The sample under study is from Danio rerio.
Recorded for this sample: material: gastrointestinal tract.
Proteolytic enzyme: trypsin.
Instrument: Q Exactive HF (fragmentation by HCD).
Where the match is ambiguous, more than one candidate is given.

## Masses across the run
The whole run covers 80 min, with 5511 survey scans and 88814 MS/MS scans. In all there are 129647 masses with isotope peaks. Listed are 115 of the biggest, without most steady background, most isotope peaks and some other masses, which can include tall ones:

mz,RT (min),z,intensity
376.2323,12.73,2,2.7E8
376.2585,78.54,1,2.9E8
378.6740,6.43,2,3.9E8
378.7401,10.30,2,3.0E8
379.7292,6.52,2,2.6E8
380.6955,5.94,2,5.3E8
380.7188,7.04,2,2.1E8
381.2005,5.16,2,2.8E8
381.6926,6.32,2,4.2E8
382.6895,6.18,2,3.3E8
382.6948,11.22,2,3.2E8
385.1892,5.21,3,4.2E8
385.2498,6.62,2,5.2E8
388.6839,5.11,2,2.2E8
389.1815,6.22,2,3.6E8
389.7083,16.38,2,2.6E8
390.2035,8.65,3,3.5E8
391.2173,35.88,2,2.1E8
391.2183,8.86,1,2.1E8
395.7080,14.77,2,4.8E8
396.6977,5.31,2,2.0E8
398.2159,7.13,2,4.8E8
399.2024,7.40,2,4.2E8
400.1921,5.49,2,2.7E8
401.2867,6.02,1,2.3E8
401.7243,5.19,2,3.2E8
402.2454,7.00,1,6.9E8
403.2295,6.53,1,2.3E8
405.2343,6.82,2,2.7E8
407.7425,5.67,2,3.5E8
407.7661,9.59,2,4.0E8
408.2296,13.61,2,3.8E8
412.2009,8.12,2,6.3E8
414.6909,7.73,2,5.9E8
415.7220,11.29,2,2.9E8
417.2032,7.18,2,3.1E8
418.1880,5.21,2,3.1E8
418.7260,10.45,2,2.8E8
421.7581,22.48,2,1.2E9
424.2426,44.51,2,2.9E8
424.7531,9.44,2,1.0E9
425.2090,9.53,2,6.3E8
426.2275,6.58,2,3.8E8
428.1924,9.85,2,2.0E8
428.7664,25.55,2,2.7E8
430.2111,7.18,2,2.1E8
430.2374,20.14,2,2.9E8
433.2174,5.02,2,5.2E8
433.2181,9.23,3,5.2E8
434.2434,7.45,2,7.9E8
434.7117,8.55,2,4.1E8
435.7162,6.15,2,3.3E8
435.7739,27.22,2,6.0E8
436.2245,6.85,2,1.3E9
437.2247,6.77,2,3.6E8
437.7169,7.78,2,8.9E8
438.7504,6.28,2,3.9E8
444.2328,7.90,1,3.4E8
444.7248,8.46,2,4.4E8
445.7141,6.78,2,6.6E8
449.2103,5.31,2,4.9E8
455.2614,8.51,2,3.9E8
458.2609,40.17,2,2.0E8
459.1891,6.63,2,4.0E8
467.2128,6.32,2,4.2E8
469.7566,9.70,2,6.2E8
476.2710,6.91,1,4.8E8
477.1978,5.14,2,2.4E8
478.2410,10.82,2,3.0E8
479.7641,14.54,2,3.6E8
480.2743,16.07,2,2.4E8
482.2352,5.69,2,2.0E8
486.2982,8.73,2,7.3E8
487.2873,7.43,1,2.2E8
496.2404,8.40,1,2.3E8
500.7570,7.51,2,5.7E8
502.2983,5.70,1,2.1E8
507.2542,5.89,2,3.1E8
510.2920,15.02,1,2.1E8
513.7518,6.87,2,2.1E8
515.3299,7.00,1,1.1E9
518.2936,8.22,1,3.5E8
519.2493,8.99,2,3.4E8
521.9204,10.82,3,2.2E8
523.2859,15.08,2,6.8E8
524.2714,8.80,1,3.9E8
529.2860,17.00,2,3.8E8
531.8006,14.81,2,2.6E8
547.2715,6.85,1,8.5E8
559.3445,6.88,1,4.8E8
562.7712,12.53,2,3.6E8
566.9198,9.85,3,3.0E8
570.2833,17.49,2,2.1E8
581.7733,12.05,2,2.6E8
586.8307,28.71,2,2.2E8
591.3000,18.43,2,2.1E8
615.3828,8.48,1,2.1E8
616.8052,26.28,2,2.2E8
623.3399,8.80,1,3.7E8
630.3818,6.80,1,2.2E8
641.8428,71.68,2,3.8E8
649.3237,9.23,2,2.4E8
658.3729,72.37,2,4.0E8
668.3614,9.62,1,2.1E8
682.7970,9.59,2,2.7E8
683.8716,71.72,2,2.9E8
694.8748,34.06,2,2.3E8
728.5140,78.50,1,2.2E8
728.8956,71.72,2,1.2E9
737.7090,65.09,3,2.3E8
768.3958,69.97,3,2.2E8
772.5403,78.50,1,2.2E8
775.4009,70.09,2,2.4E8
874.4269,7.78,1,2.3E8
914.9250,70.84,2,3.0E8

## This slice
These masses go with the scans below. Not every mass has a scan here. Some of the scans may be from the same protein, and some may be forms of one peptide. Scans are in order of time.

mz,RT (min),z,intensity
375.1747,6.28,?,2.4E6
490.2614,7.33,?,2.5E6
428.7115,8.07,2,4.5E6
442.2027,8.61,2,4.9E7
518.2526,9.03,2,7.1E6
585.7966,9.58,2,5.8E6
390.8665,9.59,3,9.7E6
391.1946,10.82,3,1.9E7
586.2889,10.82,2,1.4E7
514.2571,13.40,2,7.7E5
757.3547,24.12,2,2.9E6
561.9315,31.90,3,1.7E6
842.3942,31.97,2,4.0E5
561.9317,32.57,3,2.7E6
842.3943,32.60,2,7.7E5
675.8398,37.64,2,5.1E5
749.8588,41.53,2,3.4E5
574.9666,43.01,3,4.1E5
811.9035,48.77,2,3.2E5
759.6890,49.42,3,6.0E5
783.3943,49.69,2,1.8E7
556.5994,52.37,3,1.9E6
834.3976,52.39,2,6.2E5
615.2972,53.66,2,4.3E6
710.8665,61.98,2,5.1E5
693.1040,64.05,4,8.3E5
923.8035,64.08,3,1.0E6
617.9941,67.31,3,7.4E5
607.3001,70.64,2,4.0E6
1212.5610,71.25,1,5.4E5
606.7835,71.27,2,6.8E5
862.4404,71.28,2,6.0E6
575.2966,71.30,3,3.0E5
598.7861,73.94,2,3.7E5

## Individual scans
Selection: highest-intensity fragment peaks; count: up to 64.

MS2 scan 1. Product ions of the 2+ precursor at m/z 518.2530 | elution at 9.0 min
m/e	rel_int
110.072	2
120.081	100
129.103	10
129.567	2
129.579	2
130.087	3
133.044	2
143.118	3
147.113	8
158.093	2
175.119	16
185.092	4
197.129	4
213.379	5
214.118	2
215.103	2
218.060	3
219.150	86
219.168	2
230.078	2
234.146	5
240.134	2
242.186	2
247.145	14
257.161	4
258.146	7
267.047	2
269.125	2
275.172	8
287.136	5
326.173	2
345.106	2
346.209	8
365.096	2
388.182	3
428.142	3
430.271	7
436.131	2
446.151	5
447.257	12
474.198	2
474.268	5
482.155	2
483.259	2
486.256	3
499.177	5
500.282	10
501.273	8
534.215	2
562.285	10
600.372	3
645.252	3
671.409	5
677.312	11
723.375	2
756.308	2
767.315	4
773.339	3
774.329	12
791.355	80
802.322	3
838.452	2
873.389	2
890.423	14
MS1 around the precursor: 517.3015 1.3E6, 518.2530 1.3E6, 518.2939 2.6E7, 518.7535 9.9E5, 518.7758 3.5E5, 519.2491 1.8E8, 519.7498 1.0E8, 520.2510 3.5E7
Shortlist:
1) C(cam)GM(ox)AVAPVSK 90%
Assignments:
| m/z | ion |
|---|---|
| 129.103 | y1-18 |
| 130.087 | y1-17 |
| 133.044 | a1 |
| 147.113 | y1 |
| 218.060 | b2 |
| 234.146 | y2 |
| 365.096 | b3 |
| 430.271 | y4 |
| 436.131 | b4 |
| 486.256 | precursor-64(2+) |
| 600.372 | y6 |
| 671.409 | y7 |

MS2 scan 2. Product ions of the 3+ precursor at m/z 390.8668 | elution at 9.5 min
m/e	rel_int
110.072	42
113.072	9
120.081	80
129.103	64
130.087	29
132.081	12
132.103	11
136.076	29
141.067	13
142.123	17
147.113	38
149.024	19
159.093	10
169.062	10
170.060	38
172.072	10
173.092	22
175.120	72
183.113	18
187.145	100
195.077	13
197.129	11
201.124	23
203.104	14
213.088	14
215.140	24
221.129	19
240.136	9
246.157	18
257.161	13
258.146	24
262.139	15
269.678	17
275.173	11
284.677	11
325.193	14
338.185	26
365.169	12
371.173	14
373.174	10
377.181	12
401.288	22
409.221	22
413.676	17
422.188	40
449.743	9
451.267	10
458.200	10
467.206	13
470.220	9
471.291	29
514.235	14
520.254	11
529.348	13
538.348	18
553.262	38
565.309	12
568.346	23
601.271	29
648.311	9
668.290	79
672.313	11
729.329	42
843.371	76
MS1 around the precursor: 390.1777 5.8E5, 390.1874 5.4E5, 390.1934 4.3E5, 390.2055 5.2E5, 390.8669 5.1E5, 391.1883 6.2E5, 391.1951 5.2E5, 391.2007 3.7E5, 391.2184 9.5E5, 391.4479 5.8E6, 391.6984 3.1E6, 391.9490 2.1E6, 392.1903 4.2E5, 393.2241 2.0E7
Shortlist:
1) ITINGASHSDR 99%
Assignments:
| m/z | ion |
|---|---|
| 110.072 | imm(H) |
| 175.120 | y1 |
| 187.145 | a2 |
| 197.129 | b2-18 |
| 215.140 | b2 |
| 365.169 | y7(2+) |
| 377.181 | y3 |
| 413.676 | y8-17(2+) |
| 422.188 | y8(2+) |
| 470.220 | y9-17(2+) |
| 514.235 | y4 |
| 520.254 | y10-18(2+) |
| 601.271 | y5 |
| 672.313 | y6 |
| 729.329 | y7 |
| 843.371 | y8 |

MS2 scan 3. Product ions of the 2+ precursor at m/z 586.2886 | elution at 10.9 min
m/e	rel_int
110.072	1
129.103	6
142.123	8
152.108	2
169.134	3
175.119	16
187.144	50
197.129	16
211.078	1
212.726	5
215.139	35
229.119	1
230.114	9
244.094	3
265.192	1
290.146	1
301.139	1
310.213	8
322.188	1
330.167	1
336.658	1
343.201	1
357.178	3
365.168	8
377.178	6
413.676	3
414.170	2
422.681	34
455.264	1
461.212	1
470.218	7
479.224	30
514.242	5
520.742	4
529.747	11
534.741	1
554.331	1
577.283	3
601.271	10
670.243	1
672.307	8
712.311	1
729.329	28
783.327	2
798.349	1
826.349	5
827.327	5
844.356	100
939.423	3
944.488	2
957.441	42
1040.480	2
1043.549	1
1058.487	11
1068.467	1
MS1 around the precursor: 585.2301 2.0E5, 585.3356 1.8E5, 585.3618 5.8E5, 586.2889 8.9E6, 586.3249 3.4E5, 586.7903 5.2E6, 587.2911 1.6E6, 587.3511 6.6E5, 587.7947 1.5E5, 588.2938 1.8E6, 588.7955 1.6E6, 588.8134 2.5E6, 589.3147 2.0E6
Relative to scan 2, the neutral mass is about 0.98 Da heavier. The peaks in common include scan 2's b2, y1, y3, y4, y5, y6, y7 and y7(2+). Shifted by that mass, divided by the ion's charge: that scan's y8 to 844.356, y8(2+) to 422.681.
Shortlist:
1) ITIN(deam)GASHSDR 99%
Assignments:
| m/z | ion |
|---|---|
| 110.072 | imm(H) |
| 175.119 | y1 |
| 187.144 | a2 |
| 197.129 | b2-18 |
| 215.139 | b2 |
| 229.119 | internal IN(deam) |
| 244.094 | internal N(deam)GA |
| 290.146 | y2 |
| 301.139 | y5(2+) |
| 310.213 | b3-18 |
| 330.167 | internal TIN(deam) |
| 336.658 | y6(2+) |
| 357.178 | internal IN(deam)GA |
| 365.168 | y7(2+) |
| 377.178 | y3 |
| 413.676 | y8-18(2+) |
| 414.170 | y8-17(2+) |
| 422.681 | y8(2+) |
| 470.218 | y9-18(2+) |
| 479.224 | y9(2+) |
| 514.242 | y4 |
| 520.742 | y10-18(2+) |
| 529.747 | y10(2+) |
| 577.283 | precursor-18(2+) |
| 601.271 | y5 |
| 672.307 | y6 |
| 729.329 | y7 |
| 826.349 | y8-18 |
| 827.327 | y8-17 |
| 844.356 | y8 |
| 939.423 | y9-18 |
| 957.441 | y9 |
| 1040.480 | y10-18 |
| 1058.487 | y10 |

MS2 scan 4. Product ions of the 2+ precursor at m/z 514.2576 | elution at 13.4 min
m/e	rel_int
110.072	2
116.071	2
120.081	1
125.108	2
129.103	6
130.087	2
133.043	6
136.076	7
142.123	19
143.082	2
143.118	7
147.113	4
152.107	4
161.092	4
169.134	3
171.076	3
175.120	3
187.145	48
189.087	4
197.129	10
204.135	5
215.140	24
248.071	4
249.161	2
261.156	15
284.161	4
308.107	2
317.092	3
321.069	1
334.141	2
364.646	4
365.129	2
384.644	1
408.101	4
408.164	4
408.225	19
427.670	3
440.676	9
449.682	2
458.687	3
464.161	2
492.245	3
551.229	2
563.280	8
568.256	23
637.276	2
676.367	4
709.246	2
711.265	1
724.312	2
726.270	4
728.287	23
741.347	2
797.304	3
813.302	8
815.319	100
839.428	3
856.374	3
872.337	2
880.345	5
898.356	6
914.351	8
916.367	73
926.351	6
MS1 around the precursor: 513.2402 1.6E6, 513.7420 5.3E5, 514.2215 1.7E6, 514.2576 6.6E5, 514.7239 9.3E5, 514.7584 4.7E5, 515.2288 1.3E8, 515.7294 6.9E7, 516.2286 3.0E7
Shortlist:
1) STYLASTER 85%
Assignments:
| m/z | ion |
|---|---|
| 136.076 | imm(Y) |
| 161.092 | a2 |
| 171.076 | b2-18 |
| 175.120 | y1 |
| 189.087 | b2 |
| 334.141 | b3-18 |
| 492.245 | y4 |
| 563.280 | y5 |
| 676.367 | y6 |
| 839.428 | y7 |

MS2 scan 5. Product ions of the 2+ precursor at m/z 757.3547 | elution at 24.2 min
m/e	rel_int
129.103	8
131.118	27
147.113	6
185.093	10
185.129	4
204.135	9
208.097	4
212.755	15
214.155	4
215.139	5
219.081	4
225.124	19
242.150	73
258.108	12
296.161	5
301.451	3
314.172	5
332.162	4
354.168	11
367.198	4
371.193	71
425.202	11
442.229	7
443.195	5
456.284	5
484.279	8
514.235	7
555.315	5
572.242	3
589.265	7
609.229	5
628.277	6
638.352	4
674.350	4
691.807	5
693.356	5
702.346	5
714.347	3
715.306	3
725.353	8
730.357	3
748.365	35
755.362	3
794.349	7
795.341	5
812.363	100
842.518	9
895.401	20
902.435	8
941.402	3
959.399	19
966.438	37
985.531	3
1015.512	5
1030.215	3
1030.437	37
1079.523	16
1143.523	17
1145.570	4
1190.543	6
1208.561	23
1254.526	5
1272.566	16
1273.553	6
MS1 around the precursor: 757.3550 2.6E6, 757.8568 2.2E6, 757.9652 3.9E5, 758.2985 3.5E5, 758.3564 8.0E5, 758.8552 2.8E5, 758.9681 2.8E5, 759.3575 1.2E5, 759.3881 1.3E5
Shortlist:
1) LQEIAM(ox)PSNM(ox)YGK 99%
Assignments:
| m/z | ion |
|---|---|
| 129.103 | y1-18 |
| 147.113 | y1 |
| 185.093 | internal PS |
| 185.129 | internal IA |
| 204.135 | y2 |
| 214.155 | a2 |
| 219.081 | internal AM(ox) |
| 225.124 | b2-17 |
| 242.150 | b2 |
| 258.108 | internal QE |
| 296.161 | internal EIA-18 |
| 314.172 | internal EIA |
| 332.162 | internal IAM(ox) |
| 354.168 | b3-17 |
| 367.198 | y3 |
| 371.193 | b3 |
| 442.229 | internal QEIA |
| 456.284 | a4 |
| 484.279 | b4 |
| 514.235 | y4 |
| 555.315 | b5 |
| 628.277 | y5 |
| 638.352 | b6-64 |
| 691.807 | y12-18(2+) |
| 702.346 | b6 |
| 715.306 | y6 |
| 725.353 | precursor-64(2+) |
| 748.365 | y7-64 |
| 794.349 | y7-18 |
| 795.341 | y7-17 |
| 812.363 | y7 |
| 895.401 | y8-64 |
| 959.399 | y8 |
| 966.438 | y9-64 |
| 1030.437 | y9 |
| 1079.523 | y10-64 |
| 1143.523 | y10 |
| 1208.561 | y11-64 |
| 1272.566 | y11 |

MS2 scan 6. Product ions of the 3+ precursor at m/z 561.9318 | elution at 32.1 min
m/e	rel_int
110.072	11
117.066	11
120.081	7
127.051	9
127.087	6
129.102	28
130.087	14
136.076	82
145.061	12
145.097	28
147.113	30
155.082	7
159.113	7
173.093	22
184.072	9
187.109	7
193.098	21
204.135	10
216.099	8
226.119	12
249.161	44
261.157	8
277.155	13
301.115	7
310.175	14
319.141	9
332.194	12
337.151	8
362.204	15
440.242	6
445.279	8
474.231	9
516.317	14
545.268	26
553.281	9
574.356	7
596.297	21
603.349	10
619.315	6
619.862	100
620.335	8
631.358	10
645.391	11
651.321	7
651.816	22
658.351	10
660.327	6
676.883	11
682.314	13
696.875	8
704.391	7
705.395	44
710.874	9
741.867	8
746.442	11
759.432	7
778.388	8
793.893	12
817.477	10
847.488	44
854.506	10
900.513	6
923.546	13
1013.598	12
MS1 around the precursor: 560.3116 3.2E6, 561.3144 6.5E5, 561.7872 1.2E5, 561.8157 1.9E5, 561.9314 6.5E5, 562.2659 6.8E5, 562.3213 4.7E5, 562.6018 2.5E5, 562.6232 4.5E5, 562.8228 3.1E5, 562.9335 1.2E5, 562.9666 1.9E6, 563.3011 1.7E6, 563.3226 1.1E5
Shortlist:
1) GSGYQGDQIM(ox)HALYK 99%
Assignments:
| m/z | ion |
|---|---|
| 110.072 | imm(H) |
| 117.066 | a2 |
| 127.051 | b2-18 |
| 129.102 | y1-18 |
| 130.087 | y1-17 |
| 136.076 | imm(Y) |
| 145.061 | b2 |
| 147.113 | y1 |
| 184.072 | b3-18 |
| 301.115 | internal QGD |
| 310.175 | y2 |
| 596.297 | y10(2+) |
| 631.358 | y5 |
| 651.321 | y11-18(2+) |
| 651.816 | y11-17(2+) |
| 660.327 | y11(2+) |
| 778.388 | y6 |
Another precursor seems to contribute: YLTTAVITNK (2+, m/z 562.32): y2 261.157, b2 277.155, y3 362.204, y5 574.356, y6 645.391, y7 746.442, y8 847.488

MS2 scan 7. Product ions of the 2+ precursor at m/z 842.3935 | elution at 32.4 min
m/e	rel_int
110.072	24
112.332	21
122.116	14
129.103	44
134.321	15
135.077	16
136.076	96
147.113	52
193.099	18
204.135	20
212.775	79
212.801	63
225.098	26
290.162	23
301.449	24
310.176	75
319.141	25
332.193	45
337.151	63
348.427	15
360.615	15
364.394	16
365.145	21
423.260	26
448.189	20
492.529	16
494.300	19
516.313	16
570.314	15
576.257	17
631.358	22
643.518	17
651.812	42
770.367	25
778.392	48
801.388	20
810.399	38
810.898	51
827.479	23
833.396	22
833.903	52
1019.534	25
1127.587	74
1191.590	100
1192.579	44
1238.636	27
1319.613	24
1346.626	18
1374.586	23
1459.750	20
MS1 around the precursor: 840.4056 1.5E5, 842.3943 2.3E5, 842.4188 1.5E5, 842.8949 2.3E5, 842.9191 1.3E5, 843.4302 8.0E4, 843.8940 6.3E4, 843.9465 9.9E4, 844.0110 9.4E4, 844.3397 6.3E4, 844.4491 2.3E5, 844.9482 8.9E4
Same neutral mass as scan 6, at another charge and at about the same time. Shared peaks include scan 6's y1, y2, y5 and y6.
Shortlist:
1) GSGYQGDQIM(ox)HALYK 99%
Assignments:
| m/z | ion |
|---|---|
| 110.072 | imm(H) |
| 129.103 | y1-18 |
| 136.076 | imm(Y) |
| 147.113 | y1 |
| 310.176 | y2 |
| 337.151 | a4 |
| 365.145 | b4 |
| 423.260 | y3 |
| 494.300 | y4 |
| 631.358 | y5 |
| 651.812 | y11-17(2+) |
| 770.367 | y13(2+) |
| 778.392 | y6 |
| 810.399 | precursor-64(2+) |
| 810.898 | precursor-64(2+) iso1 |
| 827.479 | y7-64 |
| 833.396 | precursor-18(2+) |
| 1019.534 | y8 |
| 1127.587 | y10-64 |
| 1191.590 | y10 |

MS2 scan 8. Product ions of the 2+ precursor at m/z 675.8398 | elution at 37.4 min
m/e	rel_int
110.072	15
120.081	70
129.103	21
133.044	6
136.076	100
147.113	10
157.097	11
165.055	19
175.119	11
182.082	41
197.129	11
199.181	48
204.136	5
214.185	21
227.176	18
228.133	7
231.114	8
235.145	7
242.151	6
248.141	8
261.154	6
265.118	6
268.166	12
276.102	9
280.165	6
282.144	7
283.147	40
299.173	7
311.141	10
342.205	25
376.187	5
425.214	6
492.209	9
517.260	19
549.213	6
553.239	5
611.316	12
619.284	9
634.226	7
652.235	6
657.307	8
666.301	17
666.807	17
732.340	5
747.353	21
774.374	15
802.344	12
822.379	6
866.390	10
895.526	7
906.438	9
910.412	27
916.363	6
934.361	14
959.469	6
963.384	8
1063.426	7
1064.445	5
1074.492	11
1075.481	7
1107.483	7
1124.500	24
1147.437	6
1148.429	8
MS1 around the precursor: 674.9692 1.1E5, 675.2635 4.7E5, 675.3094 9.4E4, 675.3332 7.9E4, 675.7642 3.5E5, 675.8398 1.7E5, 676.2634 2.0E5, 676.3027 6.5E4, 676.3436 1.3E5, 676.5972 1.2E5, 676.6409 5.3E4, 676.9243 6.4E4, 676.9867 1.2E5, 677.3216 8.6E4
Shortlist:
1) LIDVYAGPC(cam)SQK 99%
Assignments:
| m/z | ion |
|---|---|
| 129.103 | y1-18 |
| 133.044 | imm(C(cam)) |
| 136.076 | imm(Y) |
| 147.113 | y1 |
| 199.181 | a2 |
| 227.176 | b2 |
| 342.205 | b3 |
| 619.284 | y5 |
| 747.353 | y7 |
| 910.412 | y8 |
| 1107.483 | y10-17 |
| 1124.500 | y10 |

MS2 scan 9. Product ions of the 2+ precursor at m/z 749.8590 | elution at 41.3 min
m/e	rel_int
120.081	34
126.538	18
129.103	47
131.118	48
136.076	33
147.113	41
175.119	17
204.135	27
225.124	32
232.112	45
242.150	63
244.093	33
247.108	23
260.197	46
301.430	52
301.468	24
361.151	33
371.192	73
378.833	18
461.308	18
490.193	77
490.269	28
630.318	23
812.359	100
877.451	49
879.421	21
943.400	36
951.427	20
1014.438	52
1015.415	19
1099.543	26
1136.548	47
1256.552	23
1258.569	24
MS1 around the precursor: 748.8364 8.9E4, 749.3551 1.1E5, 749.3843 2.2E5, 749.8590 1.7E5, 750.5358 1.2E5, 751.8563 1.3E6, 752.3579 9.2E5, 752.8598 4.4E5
Shortlist:
1) LQEIAMPSNM(ox)YGK selected as M+1 95%
2) LQEIAMP(ox)SNMYGK selected as M+1 5%
Assignments, assuming the first:
| m/z | ion |
|---|---|
| 129.103 | y1-18 |
| 136.076 | imm(Y) |
| 147.113 | y1 |
| 204.135 | y2 |
| 225.124 | b2-17 |
| 242.150 | b2 |
| 371.192 | b3 |
| 812.359 | y7 |
| 943.400 | y8 |
| 1014.438 | y9 |

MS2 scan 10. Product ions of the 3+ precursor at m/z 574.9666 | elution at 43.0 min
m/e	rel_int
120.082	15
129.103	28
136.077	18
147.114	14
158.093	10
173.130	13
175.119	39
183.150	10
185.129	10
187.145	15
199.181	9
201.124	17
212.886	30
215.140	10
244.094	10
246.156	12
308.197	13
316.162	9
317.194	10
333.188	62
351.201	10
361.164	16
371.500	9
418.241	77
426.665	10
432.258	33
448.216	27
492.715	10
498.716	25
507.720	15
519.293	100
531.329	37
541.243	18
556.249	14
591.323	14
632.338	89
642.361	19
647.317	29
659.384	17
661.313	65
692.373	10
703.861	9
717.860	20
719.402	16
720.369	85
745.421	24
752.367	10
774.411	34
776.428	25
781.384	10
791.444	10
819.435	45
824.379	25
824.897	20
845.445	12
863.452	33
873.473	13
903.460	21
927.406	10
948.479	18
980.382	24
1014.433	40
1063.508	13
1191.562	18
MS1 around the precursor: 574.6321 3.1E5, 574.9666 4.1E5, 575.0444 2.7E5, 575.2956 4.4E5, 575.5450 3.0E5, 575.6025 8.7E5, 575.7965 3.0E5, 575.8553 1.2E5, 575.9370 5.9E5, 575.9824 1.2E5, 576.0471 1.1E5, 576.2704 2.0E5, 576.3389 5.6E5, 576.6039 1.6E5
Shortlist:
1) RLGTYEVEDQITAAR selected as M+1 99%
Assignments:
| m/z | ion |
|---|---|
| 136.077 | imm(Y) |
| 158.093 | y1-17 |
| 175.119 | y1 |
| 246.156 | y2 |
| 317.194 | y3 |
| 418.241 | y4 |
| 531.329 | y5 |
| 591.323 | b5 |
| 642.361 | y6-17 |
| 659.384 | y6 |
| 692.373 | a6 |
| 720.369 | b6 |
| 774.411 | y7 |
| 791.444 | a7 |
| 819.435 | b7 |
| 903.460 | y8 |
| 948.479 | b8 |
| 1063.508 | b9 |
| 1191.562 | b10 |

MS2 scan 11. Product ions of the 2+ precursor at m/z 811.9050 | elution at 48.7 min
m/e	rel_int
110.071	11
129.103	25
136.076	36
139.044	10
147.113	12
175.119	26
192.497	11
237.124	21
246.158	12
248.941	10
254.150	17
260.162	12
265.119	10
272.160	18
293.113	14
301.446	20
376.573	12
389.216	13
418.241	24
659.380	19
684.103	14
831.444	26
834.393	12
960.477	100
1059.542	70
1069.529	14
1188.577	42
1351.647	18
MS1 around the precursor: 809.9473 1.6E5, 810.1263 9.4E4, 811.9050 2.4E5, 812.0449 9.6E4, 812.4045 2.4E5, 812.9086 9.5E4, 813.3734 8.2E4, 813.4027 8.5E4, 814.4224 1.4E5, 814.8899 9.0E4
Shortlist:
1) LGTYEVED(cam)QITAAR 70%
Assignments:
| m/z | ion |
|---|---|
| 136.076 | imm(Y) |
| 175.119 | y1 |
| 237.124 | internal TY-28 |
| 246.158 | y2 |
| 254.150 | b3-18 |
| 265.119 | internal TY |
| 272.160 | b3 |
| 293.113 | internal YE |
| 418.241 | y4 |
| 659.380 | y6 |
| 831.444 | y7 |
| 960.477 | y8 |
| 1059.542 | y9 |
| 1188.577 | y10 |
| 1351.647 | y11 |

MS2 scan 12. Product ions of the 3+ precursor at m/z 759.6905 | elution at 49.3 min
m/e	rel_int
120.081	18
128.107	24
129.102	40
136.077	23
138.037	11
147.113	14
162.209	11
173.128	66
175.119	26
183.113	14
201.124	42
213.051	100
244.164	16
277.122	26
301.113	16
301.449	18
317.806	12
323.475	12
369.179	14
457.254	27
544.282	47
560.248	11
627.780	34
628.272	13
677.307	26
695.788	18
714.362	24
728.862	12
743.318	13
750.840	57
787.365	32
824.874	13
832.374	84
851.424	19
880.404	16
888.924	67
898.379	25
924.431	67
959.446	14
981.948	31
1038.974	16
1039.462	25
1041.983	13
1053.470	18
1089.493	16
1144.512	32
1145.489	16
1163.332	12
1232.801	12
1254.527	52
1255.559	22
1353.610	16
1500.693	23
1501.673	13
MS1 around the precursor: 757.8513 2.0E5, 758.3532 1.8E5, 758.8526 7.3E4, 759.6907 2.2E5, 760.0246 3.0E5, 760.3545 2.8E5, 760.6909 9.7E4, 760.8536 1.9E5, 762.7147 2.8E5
Shortlist:
1) VTNN(deam)ALYFVSNEHNESPGQR 90%
2) VTN(deam)NALYFVSNEHNESPGQR 5%
Assignments, assuming the first:
| m/z | ion |
|---|---|
| 120.081 | imm(F) |
| 136.077 | imm(Y) |
| 173.128 | a2 |
| 175.119 | y1 |
| 183.113 | b2-18 |
| 201.124 | b2 |
| 301.113 | internal NN(deam)A |
| 457.254 | y4 |
| 544.282 | y5 |
| 627.780 | y11(2+) |
| 677.307 | y12(2+) |
| 750.840 | y13(2+) |
| 787.365 | y7 |
| 832.374 | y14(2+) |
| 880.404 | y15-17(2+) |
| 888.924 | y15(2+) |
| 924.431 | b8 |
| 959.446 | b17(2+) |
| 981.948 | y17(2+) |
| 1038.974 | y18(2+) |
| 1053.470 | y9 |
| 1089.493 | y19(2+) |
| 1254.527 | y11 |
| 1353.610 | b12 |
| 1500.693 | y13 |

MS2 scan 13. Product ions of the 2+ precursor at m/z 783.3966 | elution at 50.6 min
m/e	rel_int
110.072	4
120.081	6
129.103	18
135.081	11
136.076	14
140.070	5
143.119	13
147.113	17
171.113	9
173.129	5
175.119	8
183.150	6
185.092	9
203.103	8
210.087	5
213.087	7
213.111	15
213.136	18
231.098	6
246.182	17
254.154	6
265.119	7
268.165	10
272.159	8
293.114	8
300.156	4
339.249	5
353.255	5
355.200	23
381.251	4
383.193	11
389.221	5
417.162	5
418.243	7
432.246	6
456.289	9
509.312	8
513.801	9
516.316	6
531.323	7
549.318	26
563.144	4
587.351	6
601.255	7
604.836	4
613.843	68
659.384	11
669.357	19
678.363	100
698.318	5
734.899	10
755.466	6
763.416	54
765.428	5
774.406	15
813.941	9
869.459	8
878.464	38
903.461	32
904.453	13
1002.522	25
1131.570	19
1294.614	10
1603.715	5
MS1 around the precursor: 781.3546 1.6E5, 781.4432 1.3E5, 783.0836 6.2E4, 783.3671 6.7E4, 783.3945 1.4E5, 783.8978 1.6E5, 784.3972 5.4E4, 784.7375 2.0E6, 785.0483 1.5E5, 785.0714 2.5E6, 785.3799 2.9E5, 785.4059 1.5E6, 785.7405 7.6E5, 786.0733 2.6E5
Shortlist:
1) LGTYEVEDQITAAR 99%
Assignments:
| m/z | ion |
|---|---|
| 136.076 | imm(Y) |
| 143.119 | a2 |
| 171.113 | b2 |
| 175.119 | y1 |
| 254.154 | b3-18 |
| 272.159 | b3 |
| 418.243 | y4 |
| 531.323 | y5 |
| 659.384 | y6 |
| 774.406 | y7 |
| 903.461 | y8 |
| 1002.522 | y9 |
| 1131.570 | y10 |
| 1294.614 | y11 |

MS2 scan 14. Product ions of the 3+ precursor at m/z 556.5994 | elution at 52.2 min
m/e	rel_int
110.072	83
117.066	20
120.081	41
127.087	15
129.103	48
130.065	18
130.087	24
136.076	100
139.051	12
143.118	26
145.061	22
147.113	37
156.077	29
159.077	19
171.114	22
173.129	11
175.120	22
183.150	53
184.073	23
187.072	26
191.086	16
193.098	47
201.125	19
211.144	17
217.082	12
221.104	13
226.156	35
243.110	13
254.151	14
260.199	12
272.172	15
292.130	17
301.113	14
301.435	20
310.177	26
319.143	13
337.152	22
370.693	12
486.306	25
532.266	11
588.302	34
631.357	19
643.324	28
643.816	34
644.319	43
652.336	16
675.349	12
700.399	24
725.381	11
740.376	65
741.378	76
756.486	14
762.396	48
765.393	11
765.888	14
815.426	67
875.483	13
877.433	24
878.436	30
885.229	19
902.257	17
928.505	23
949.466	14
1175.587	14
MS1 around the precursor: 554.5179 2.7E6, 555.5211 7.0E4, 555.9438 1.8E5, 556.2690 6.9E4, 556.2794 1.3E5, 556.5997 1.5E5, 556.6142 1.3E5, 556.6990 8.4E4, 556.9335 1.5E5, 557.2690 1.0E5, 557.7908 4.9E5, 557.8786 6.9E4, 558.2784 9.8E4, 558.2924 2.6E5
Relative to scan 7, the neutral mass is about 16.00 Da lighter. Shared peaks include scan 7's y1, y2 and y5. Shifted by that mass: scan 7's y6 to 762.396, y10 to 1175.587.
Shortlist:
1) GSGYQGDQIMHALYK 99%
Assignments:
| m/z | ion |
|---|---|
| 110.072 | imm(H) |
| 117.066 | a2 |
| 129.103 | y1-18 |
| 130.087 | y1-17 |
| 136.076 | imm(Y) |
| 145.061 | b2 |
| 147.113 | y1 |
| 184.073 | b3-18 |
| 301.113 | internal QGD |
| 310.177 | y2 |
| 588.302 | y10(2+) |
| 631.357 | y5 |
| 643.324 | y11-18(2+) |
| 643.816 | y11-17(2+) |
| 644.319 | y11-17(2+) iso1 |
| 762.396 | y6 |
| 875.483 | y7 |
| 1175.587 | y10 |

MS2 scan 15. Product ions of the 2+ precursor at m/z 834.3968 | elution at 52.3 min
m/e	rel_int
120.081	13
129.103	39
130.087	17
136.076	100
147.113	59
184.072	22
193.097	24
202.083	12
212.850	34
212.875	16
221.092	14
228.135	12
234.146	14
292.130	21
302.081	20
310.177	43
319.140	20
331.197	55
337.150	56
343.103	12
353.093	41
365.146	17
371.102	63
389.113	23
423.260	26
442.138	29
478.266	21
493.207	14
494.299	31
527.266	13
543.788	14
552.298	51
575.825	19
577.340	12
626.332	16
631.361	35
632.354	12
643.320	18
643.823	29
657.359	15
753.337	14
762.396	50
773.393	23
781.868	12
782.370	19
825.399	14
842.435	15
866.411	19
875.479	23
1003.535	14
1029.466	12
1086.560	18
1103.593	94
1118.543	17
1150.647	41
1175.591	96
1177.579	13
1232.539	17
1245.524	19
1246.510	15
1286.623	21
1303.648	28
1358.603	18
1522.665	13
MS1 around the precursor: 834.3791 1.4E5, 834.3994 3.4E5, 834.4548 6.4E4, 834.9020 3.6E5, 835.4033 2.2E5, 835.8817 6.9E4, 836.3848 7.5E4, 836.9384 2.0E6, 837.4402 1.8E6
The same neutral mass as scan 14, in a different charge state and at about the same time. The peaks in common include scan 14's y1, y2, y5, y6, y7 and y10.
Shortlist:
1) GSGYQGDQIMHALYK 99%
Assignments:
| m/z | ion |
|---|---|
| 129.103 | y1-18 |
| 130.087 | y1-17 |
| 136.076 | imm(Y) |
| 147.113 | y1 |
| 184.072 | b3-18 |
| 193.097 | internal GY-28 |
| 202.083 | b3 |
| 221.092 | internal GY |
| 292.130 | internal YQ |
| 310.177 | y2 |
| 337.150 | a4 |
| 365.146 | b4 |
| 423.260 | y3 |
| 493.207 | b5 |
| 494.299 | y4 |
| 631.361 | y5 |
| 643.320 | y11-18(2+) |
| 643.823 | y11-17(2+) |
| 762.396 | y6 |
| 825.399 | precursor-18(2+) |
| 875.479 | y7 |
| 1003.535 | y8 |
| 1175.591 | y10 |
| 1245.524 | b12 |
| 1286.623 | y11-17 |
| 1303.648 | y11 |
| 1358.603 | b13 |

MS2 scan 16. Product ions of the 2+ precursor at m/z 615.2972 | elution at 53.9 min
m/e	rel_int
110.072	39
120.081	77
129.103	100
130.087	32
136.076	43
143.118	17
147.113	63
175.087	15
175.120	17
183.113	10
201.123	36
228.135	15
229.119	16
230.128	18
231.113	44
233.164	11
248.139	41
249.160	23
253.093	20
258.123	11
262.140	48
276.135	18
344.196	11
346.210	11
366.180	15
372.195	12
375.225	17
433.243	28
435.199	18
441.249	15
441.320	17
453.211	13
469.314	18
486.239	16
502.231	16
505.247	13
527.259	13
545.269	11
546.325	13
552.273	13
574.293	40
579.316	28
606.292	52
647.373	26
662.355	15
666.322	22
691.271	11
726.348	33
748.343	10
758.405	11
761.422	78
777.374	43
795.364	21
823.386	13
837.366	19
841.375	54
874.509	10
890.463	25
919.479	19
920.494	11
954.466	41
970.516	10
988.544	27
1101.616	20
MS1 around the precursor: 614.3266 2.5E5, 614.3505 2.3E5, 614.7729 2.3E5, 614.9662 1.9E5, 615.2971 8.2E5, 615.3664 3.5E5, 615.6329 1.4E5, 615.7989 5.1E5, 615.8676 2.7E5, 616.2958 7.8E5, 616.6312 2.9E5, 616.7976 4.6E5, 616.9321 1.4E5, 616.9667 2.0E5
Shortlist:
1) QFIDM(ox)GFIDK 99%
Assignments:
| m/z | ion |
|---|---|
| 120.081 | imm(F) |
| 129.103 | y1-18 |
| 130.087 | y1-17 |
| 147.113 | y1 |
| 248.139 | a2 |
| 258.123 | b2-18 |
| 262.140 | y2 |
| 276.135 | b2 |
| 372.195 | b3-17 |
| 375.225 | y3 |
| 486.239 | b4-18 |
| 579.316 | y5 |
| 606.292 | precursor-18(2+) |
| 662.355 | y6-64 |
| 691.271 | b6-17 |
| 726.348 | y6 |
| 777.374 | y7-64 |
| 837.366 | b7-18 |
| 841.375 | y7 |
| 890.463 | y8-64 |
| 954.466 | y8 |
Another precursor seems to contribute: HDLSVNEEGSQTISAQK (3+, m/z 614.96): b2 253.093, y3 346.210, b3 366.180, y4 433.243, b4 453.211, y5 546.325, y6 647.373, b6 666.322, b7 795.364, y9 919.479

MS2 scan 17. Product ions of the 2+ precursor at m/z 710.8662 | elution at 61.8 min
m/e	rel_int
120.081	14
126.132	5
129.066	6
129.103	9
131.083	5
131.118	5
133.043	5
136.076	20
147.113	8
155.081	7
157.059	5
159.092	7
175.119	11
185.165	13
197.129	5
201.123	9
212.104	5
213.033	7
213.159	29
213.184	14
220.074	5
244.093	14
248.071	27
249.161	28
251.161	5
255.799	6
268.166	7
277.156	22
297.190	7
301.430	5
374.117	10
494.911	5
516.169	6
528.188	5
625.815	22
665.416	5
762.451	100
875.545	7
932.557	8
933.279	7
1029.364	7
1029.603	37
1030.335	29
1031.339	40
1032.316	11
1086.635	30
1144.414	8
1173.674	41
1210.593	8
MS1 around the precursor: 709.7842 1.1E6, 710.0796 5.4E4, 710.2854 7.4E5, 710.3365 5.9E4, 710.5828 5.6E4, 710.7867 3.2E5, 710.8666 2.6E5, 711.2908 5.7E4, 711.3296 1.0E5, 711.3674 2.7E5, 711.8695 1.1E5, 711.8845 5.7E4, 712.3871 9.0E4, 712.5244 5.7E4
Shortlist:
1) SC(cam)SGPGLPLYTLR 99%
Assignments:
| m/z | ion |
|---|---|
| 133.043 | imm(C(cam)) |
| 136.076 | imm(Y) |
| 155.081 | internal GP |
| 175.119 | y1 |
| 212.104 | internal GPG |
| 220.074 | a2 |
| 248.071 | b2 |
| 249.161 | internal LY-28 |
| 268.166 | internal PGL |
| 277.156 | internal LY |
| 374.117 | b4-18 |
| 528.188 | b6-18 |
| 762.451 | y6 |
| 875.545 | y7 |
| 932.557 | y8 |
| 1029.603 | y9 |
| 1086.635 | y10 |
| 1173.674 | y11 |

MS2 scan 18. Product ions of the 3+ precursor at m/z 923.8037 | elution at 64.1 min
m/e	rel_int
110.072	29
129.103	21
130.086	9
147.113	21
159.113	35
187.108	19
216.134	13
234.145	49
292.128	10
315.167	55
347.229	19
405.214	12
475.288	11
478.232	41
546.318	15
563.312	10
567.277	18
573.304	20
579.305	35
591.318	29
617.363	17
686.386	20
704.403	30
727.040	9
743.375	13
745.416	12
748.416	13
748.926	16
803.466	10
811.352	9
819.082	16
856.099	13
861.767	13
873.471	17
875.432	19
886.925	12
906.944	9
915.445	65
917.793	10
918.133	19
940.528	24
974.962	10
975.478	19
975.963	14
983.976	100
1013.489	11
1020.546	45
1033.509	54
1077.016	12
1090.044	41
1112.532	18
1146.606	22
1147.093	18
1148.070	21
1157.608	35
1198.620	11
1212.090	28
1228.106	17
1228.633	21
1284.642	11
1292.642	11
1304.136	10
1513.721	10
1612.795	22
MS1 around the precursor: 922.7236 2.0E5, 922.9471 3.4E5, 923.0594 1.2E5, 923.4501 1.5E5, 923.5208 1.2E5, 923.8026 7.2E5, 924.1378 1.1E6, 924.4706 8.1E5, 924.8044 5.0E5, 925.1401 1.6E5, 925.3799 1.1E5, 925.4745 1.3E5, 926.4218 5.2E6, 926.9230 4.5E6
Shortlist:
1) SVQYLLVHGTADDNVHFQQAAQISK 99%
Assignments:
| m/z | ion |
|---|---|
| 110.072 | imm(H) |
| 129.103 | y1-18 |
| 130.086 | y1-17 |
| 147.113 | y1 |
| 159.113 | a2 |
| 187.108 | b2 |
| 216.134 | y2-18 |
| 234.145 | y2 |
| 292.128 | internal QY |
| 315.167 | b3 |
| 347.229 | y3 |
| 405.214 | internal QYL |
| 475.288 | y4 |
| 478.232 | b4 |
| 546.318 | y5 |
| 573.304 | b5-18 |
| 579.305 | y10(2+) |
| 591.318 | b5 |
| 617.363 | y6 |
| 686.386 | b6-18 |
| 704.403 | b6 |
| 743.375 | y13(2+) |
| 745.416 | y7 |
| 803.466 | b7 |
| 819.082 | y22(3+) |
| 861.767 | y23(3+) |
| 873.471 | y8 |
| 875.432 | b16(2+) |
| 886.925 | y16(2+) |
| 906.944 | y17-17(2+) |
| 915.445 | y17(2+) |
| 917.793 | precursor-18(3+) |
| 918.133 | precursor-17(3+) |
| 940.528 | b8 |
| 974.962 | y18-18(2+) |
| 983.976 | y18(2+) |
| 1020.546 | y9 |
| 1033.509 | y19(2+) |
| 1077.016 | b19(2+) |
| 1090.044 | y20(2+) |
| 1112.532 | b20(2+) |
| 1146.606 | y21(2+) |
| 1148.070 | b21(2+) |
| 1157.608 | y10 |
| 1212.090 | b22(2+) |
| 1228.106 | y22(2+) |
| 1284.642 | b12 |
| 1513.721 | b14 |
| 1612.795 | b15 |

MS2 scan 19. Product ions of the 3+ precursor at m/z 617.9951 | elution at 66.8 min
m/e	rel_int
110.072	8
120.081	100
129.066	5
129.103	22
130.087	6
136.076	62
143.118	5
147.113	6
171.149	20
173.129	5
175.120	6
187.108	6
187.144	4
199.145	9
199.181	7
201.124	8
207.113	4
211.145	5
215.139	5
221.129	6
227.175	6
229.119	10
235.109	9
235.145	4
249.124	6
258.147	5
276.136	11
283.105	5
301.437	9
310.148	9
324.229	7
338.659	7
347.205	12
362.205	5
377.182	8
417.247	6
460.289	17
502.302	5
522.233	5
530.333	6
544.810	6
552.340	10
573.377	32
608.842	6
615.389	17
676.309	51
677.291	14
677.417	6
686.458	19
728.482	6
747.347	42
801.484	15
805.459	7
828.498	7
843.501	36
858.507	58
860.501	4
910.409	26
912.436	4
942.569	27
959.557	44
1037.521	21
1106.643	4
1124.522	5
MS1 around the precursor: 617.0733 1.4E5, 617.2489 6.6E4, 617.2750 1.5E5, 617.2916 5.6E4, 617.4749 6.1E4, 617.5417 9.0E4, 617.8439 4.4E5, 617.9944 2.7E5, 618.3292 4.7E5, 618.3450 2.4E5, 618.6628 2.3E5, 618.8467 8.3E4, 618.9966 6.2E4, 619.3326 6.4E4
Compared with scan 8, the neutral mass is about 501.30 Da heavier. The peaks in common include scan 8's y1, y7 and y8. Moved by the same mass: that scan's b3 to 843.501 (b7 here).
Shortlist:
1) KYPLLIDVYAGPC(cam)SQK 99%
Assignments:
| m/z | ion |
|---|---|
| 129.103 | y1-18 |
| 130.087 | y1-17 |
| 136.076 | imm(Y) |
| 147.113 | y1 |
| 258.147 | y2-17 |
| 310.148 | y5(2+) |
| 324.229 | internal PLL |
| 338.659 | y6(2+) |
| 362.205 | y3 |
| 502.302 | b4 |
| 522.233 | y4 |
| 544.810 | b9-17(2+) |
| 552.340 | internal PLLID |
| 608.842 | b11-17(2+) |
| 615.389 | b5 |
| 676.309 | y6 |
| 747.347 | y7 |
| 843.501 | b7 |
| 910.409 | y8 |
| 942.569 | b8 |
Another precursor seems to contribute: AGFTGDILLTAR (2+, m/z 617.84): b2 129.066, y1 175.120, b3 276.136, y3 347.205, b4 377.182, y4 460.289, y5 573.377, y6 686.458, y7 801.484, y8 858.507, y9 959.557

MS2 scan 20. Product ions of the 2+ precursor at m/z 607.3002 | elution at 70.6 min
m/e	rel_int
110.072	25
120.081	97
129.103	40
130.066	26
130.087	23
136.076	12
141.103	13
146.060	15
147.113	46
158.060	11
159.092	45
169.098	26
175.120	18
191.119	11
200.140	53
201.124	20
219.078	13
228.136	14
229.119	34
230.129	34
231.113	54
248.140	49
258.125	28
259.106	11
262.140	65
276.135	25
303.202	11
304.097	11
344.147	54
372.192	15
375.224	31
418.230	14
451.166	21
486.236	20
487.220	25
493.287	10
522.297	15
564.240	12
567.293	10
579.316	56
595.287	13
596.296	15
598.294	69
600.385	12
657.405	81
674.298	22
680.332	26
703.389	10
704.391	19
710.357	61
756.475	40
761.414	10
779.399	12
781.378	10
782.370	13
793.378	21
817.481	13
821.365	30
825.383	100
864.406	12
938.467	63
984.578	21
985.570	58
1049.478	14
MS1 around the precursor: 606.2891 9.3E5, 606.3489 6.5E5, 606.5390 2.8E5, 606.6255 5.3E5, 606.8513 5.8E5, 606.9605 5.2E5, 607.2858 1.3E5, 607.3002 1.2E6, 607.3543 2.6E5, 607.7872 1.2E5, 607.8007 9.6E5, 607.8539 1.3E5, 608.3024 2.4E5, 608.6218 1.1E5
Compared with scan 16, the neutral mass is about 15.99 Da lighter. Recurring here: scan 16's b2, y1, y2, y3 and y5. Shifted by that mass: that scan's y6 to 710.357, y7 to 825.383, y8 to 938.467.
Shortlist:
1) QFIDMGFIDK 99%
Assignments:
| m/z | ion |
|---|---|
| 120.081 | imm(F) |
| 129.103 | y1-18 |
| 130.087 | y1-17 |
| 147.113 | y1 |
| 201.124 | internal ID-28 |
| 229.119 | internal ID |
| 248.140 | a2 |
| 258.125 | b2-18 |
| 259.106 | b2-17 |
| 262.140 | y2 |
| 276.135 | b2 |
| 304.097 | internal DMG |
| 372.192 | b3-17 |
| 375.224 | y3 |
| 451.166 | internal DMGF |
| 486.236 | b4-18 |
| 487.220 | b4-17 |
| 522.297 | y4 |
| 579.316 | y5 |
| 598.294 | precursor-18(2+) |
| 674.298 | b6-18 |
| 710.357 | y6 |
| 821.365 | b7-18 |
| 825.383 | y7 |
| 938.467 | y8 |
| 1049.478 | b9-18 |

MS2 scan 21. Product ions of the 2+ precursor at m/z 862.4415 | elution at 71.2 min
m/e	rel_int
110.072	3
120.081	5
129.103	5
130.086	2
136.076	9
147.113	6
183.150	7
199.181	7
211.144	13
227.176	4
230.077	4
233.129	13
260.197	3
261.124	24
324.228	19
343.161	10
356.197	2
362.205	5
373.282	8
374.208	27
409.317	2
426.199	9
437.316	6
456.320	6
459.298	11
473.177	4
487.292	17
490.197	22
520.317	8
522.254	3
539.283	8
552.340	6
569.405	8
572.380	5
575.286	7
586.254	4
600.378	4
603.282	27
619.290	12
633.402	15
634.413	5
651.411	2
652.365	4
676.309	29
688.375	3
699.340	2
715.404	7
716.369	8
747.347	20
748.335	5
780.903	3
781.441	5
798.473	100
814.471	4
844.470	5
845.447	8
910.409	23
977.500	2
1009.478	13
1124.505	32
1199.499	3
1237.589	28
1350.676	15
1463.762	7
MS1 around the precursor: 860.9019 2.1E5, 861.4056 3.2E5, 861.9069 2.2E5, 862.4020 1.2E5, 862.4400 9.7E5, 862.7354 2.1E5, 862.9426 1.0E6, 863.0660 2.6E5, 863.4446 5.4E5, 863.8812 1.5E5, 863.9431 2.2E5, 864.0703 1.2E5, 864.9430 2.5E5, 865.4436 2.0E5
Compared with scan 19, the neutral mass is about 128.10 Da lighter. The peaks in common include scan 19's y1, y3, y6, y7 and y8. Shifted by that mass: scan 19's b4 to 374.208 (b3 here), b5 to 487.292 (b4 here), b7 to 715.404 (b6 here), b8 to 814.471 (b7 here).
Shortlist:
1) YPLLIDVYAGPC(cam)SQK 99%
Assignments:
| m/z | ion |
|---|---|
| 129.103 | y1-18 |
| 130.086 | y1-17 |
| 136.076 | imm(Y) |
| 147.113 | y1 |
| 183.150 | internal PL-28 |
| 199.181 | internal LL-28 |
| 211.144 | internal PL |
| 227.176 | internal LL |
| 233.129 | a2 |
| 261.124 | b2 |
| 324.228 | internal PLL |
| 356.197 | b3-18 |
| 362.205 | y3 |
| 374.208 | b3 |
| 437.316 | internal PLLI |
| 459.298 | a4 |
| 487.292 | b4 |
| 552.340 | internal PLLID |
| 572.380 | a5 |
| 600.378 | b5 |
| 619.290 | y5 |
| 651.411 | internal PLLIDV |
| 676.309 | y6 |
| 715.404 | b6 |
| 747.347 | y7 |
| 780.903 | y14(2+) |
| 814.471 | b7 |
| 910.409 | y8 |
| 1009.478 | y9 |
| 1124.505 | y10 |
| 1237.589 | y11 |
| 1350.676 | y12 |
| 1463.762 | y13 |

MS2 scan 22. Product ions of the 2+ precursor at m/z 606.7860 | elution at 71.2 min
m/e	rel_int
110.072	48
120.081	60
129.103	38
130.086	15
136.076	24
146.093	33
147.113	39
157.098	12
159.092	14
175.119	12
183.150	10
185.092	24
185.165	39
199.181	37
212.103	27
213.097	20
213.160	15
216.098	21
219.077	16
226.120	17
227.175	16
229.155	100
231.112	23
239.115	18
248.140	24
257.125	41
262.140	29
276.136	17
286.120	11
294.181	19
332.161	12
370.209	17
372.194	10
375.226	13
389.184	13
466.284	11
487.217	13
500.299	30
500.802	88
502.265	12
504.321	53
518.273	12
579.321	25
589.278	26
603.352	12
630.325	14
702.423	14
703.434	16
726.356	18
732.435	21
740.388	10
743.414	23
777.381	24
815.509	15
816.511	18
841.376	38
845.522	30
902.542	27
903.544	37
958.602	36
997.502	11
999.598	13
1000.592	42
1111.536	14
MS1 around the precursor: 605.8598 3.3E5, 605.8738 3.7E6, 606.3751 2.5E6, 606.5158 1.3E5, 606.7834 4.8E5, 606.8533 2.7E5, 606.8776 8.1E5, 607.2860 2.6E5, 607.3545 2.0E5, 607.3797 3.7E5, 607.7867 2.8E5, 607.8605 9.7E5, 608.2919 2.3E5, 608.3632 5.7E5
Relative to scan 16, the neutral mass is about 17.02 Da lighter. Recurring here: that scan's y1, y2, y3, y5, y6 and y7.
Shortlist:
1) (pyro)-QFIDM(ox)GFIDK 99%
Assignments:
| m/z | ion |
|---|---|
| 120.081 | imm(F) |
| 129.103 | y1-18 |
| 130.086 | y1-17 |
| 147.113 | y1 |
| 231.112 | a2 |
| 262.140 | y2 |
| 372.194 | b3 |
| 375.226 | y3 |
| 487.217 | b4 |
| 579.321 | y5 |
| 726.356 | y6 |
| 777.381 | y7-64 |
| 841.376 | y7 |

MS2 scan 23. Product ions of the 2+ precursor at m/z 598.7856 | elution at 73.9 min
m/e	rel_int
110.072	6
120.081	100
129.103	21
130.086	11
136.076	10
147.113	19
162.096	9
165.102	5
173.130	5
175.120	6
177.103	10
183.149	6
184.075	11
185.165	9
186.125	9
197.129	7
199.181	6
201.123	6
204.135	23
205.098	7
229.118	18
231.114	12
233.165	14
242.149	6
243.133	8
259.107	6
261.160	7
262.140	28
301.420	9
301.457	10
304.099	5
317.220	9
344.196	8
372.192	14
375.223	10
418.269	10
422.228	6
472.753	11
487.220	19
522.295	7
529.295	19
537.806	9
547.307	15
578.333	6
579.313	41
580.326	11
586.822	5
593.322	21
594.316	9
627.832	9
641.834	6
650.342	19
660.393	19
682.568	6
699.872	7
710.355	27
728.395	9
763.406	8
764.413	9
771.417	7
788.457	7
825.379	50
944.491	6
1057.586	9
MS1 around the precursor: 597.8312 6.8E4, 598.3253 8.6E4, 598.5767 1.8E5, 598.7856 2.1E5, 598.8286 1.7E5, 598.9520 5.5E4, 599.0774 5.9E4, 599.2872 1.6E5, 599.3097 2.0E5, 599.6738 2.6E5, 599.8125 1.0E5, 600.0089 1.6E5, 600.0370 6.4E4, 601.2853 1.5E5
Relative to scan 22, this peptide measures about 16.00 Da lighter. Recurring here: scan 22's b3, b4, y1, y2, y3 and y5. Shifted by that mass: that scan's y6 to 710.355, y7 to 825.379.
Shortlist:
1) (pyro)-QFIDMGFIDK 99%
Assignments:
| m/z | ion |
|---|---|
| 120.081 | imm(F) |
| 129.103 | y1-18 |
| 130.086 | y1-17 |
| 147.113 | y1 |
| 177.103 | internal GF-28 |
| 201.123 | internal ID-28 |
| 205.098 | internal GF |
| 229.118 | internal ID |
| 231.114 | a2 |
| 233.165 | internal FI-28 |
| 259.107 | b2 |
| 261.160 | internal FI |
| 262.140 | y2 |
| 304.099 | internal DMG |
| 344.196 | a3 |
| 372.192 | b3 |
| 375.223 | y3 |
| 487.220 | b4 |
| 522.295 | y4 |
| 579.313 | y5 |
| 710.355 | y6 |
| 825.379 | y7 |

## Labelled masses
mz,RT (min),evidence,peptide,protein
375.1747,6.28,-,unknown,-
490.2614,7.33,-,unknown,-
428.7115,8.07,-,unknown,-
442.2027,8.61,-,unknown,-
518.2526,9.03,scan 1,C(cam)GM(ox)AVAPVSK,dpp4
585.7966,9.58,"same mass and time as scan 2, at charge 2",ITINGASHSDR,dpp4
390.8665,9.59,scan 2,ITINGASHSDR,dpp4
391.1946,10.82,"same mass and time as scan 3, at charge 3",ITIN(deam)GASHSDR,dpp4
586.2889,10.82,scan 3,ITIN(deam)GASHSDR,dpp4
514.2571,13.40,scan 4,STYLASTER,dpp4
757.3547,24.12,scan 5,LQEIAM(ox)PSNM(ox)YGK,dpp4
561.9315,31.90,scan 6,GSGYQGDQIM(ox)HALYK,dpp4
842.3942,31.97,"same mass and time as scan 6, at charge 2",GSGYQGDQIM(ox)HALYK,dpp4
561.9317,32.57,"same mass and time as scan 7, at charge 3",GSGYQGDQIM(ox)HALYK,dpp4
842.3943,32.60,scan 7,GSGYQGDQIM(ox)HALYK,dpp4
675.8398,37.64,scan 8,LIDVYAGPC(cam)SQK,dpp4
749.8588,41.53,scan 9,LQEIAMPSNM(ox)YGK selected as M+1 (site uncertain),dpp4
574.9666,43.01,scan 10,RLGTYEVEDQITAAR selected as M+1,dpp4
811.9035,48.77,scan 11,LGTYEVED(cam)QITAAR (uncertain),"dpp4, if the peptide is right"
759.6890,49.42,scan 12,VTNN(deam)ALYFVSNEHNESPGQR (site uncertain),dpp4
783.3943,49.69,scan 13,LGTYEVEDQITAAR,dpp4
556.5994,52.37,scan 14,GSGYQGDQIMHALYK,dpp4
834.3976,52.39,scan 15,GSGYQGDQIMHALYK,dpp4
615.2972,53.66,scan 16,QFIDM(ox)GFIDK,dpp4
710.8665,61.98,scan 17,SC(cam)SGPGLPLYTLR,dpp4
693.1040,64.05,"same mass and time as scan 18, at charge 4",SVQYLLVHGTADDNVHFQQAAQISK,dpp4
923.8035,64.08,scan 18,SVQYLLVHGTADDNVHFQQAAQISK,dpp4
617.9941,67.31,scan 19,KYPLLIDVYAGPC(cam)SQK,dpp4
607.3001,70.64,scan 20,QFIDMGFIDK,dpp4
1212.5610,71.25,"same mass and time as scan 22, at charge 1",(pyro)-QFIDM(ox)GFIDK,dpp4
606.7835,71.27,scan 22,(pyro)-QFIDM(ox)GFIDK,dpp4
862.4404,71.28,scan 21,YPLLIDVYAGPC(cam)SQK,dpp4
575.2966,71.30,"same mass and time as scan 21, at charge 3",YPLLIDVYAGPC(cam)SQK,dpp4
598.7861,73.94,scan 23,(pyro)-QFIDMGFIDK,dpp4

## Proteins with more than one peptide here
- Scans 1, 2, 3, 4, 5, 6, 7, 8, 9, 10, 12, 13, 14, 15, 16, 17, 18, 19, 20, 21, 22 and 23: 14 peptides of Acta1 protein (dpp4, B5DDZ4). These scans cover residues 391-410, 415-425, 454-466, 485-497, 520-535, 545-553, 563-602, 630-639 and 676-700 of its 742 residues. Scan 11 may belong here too.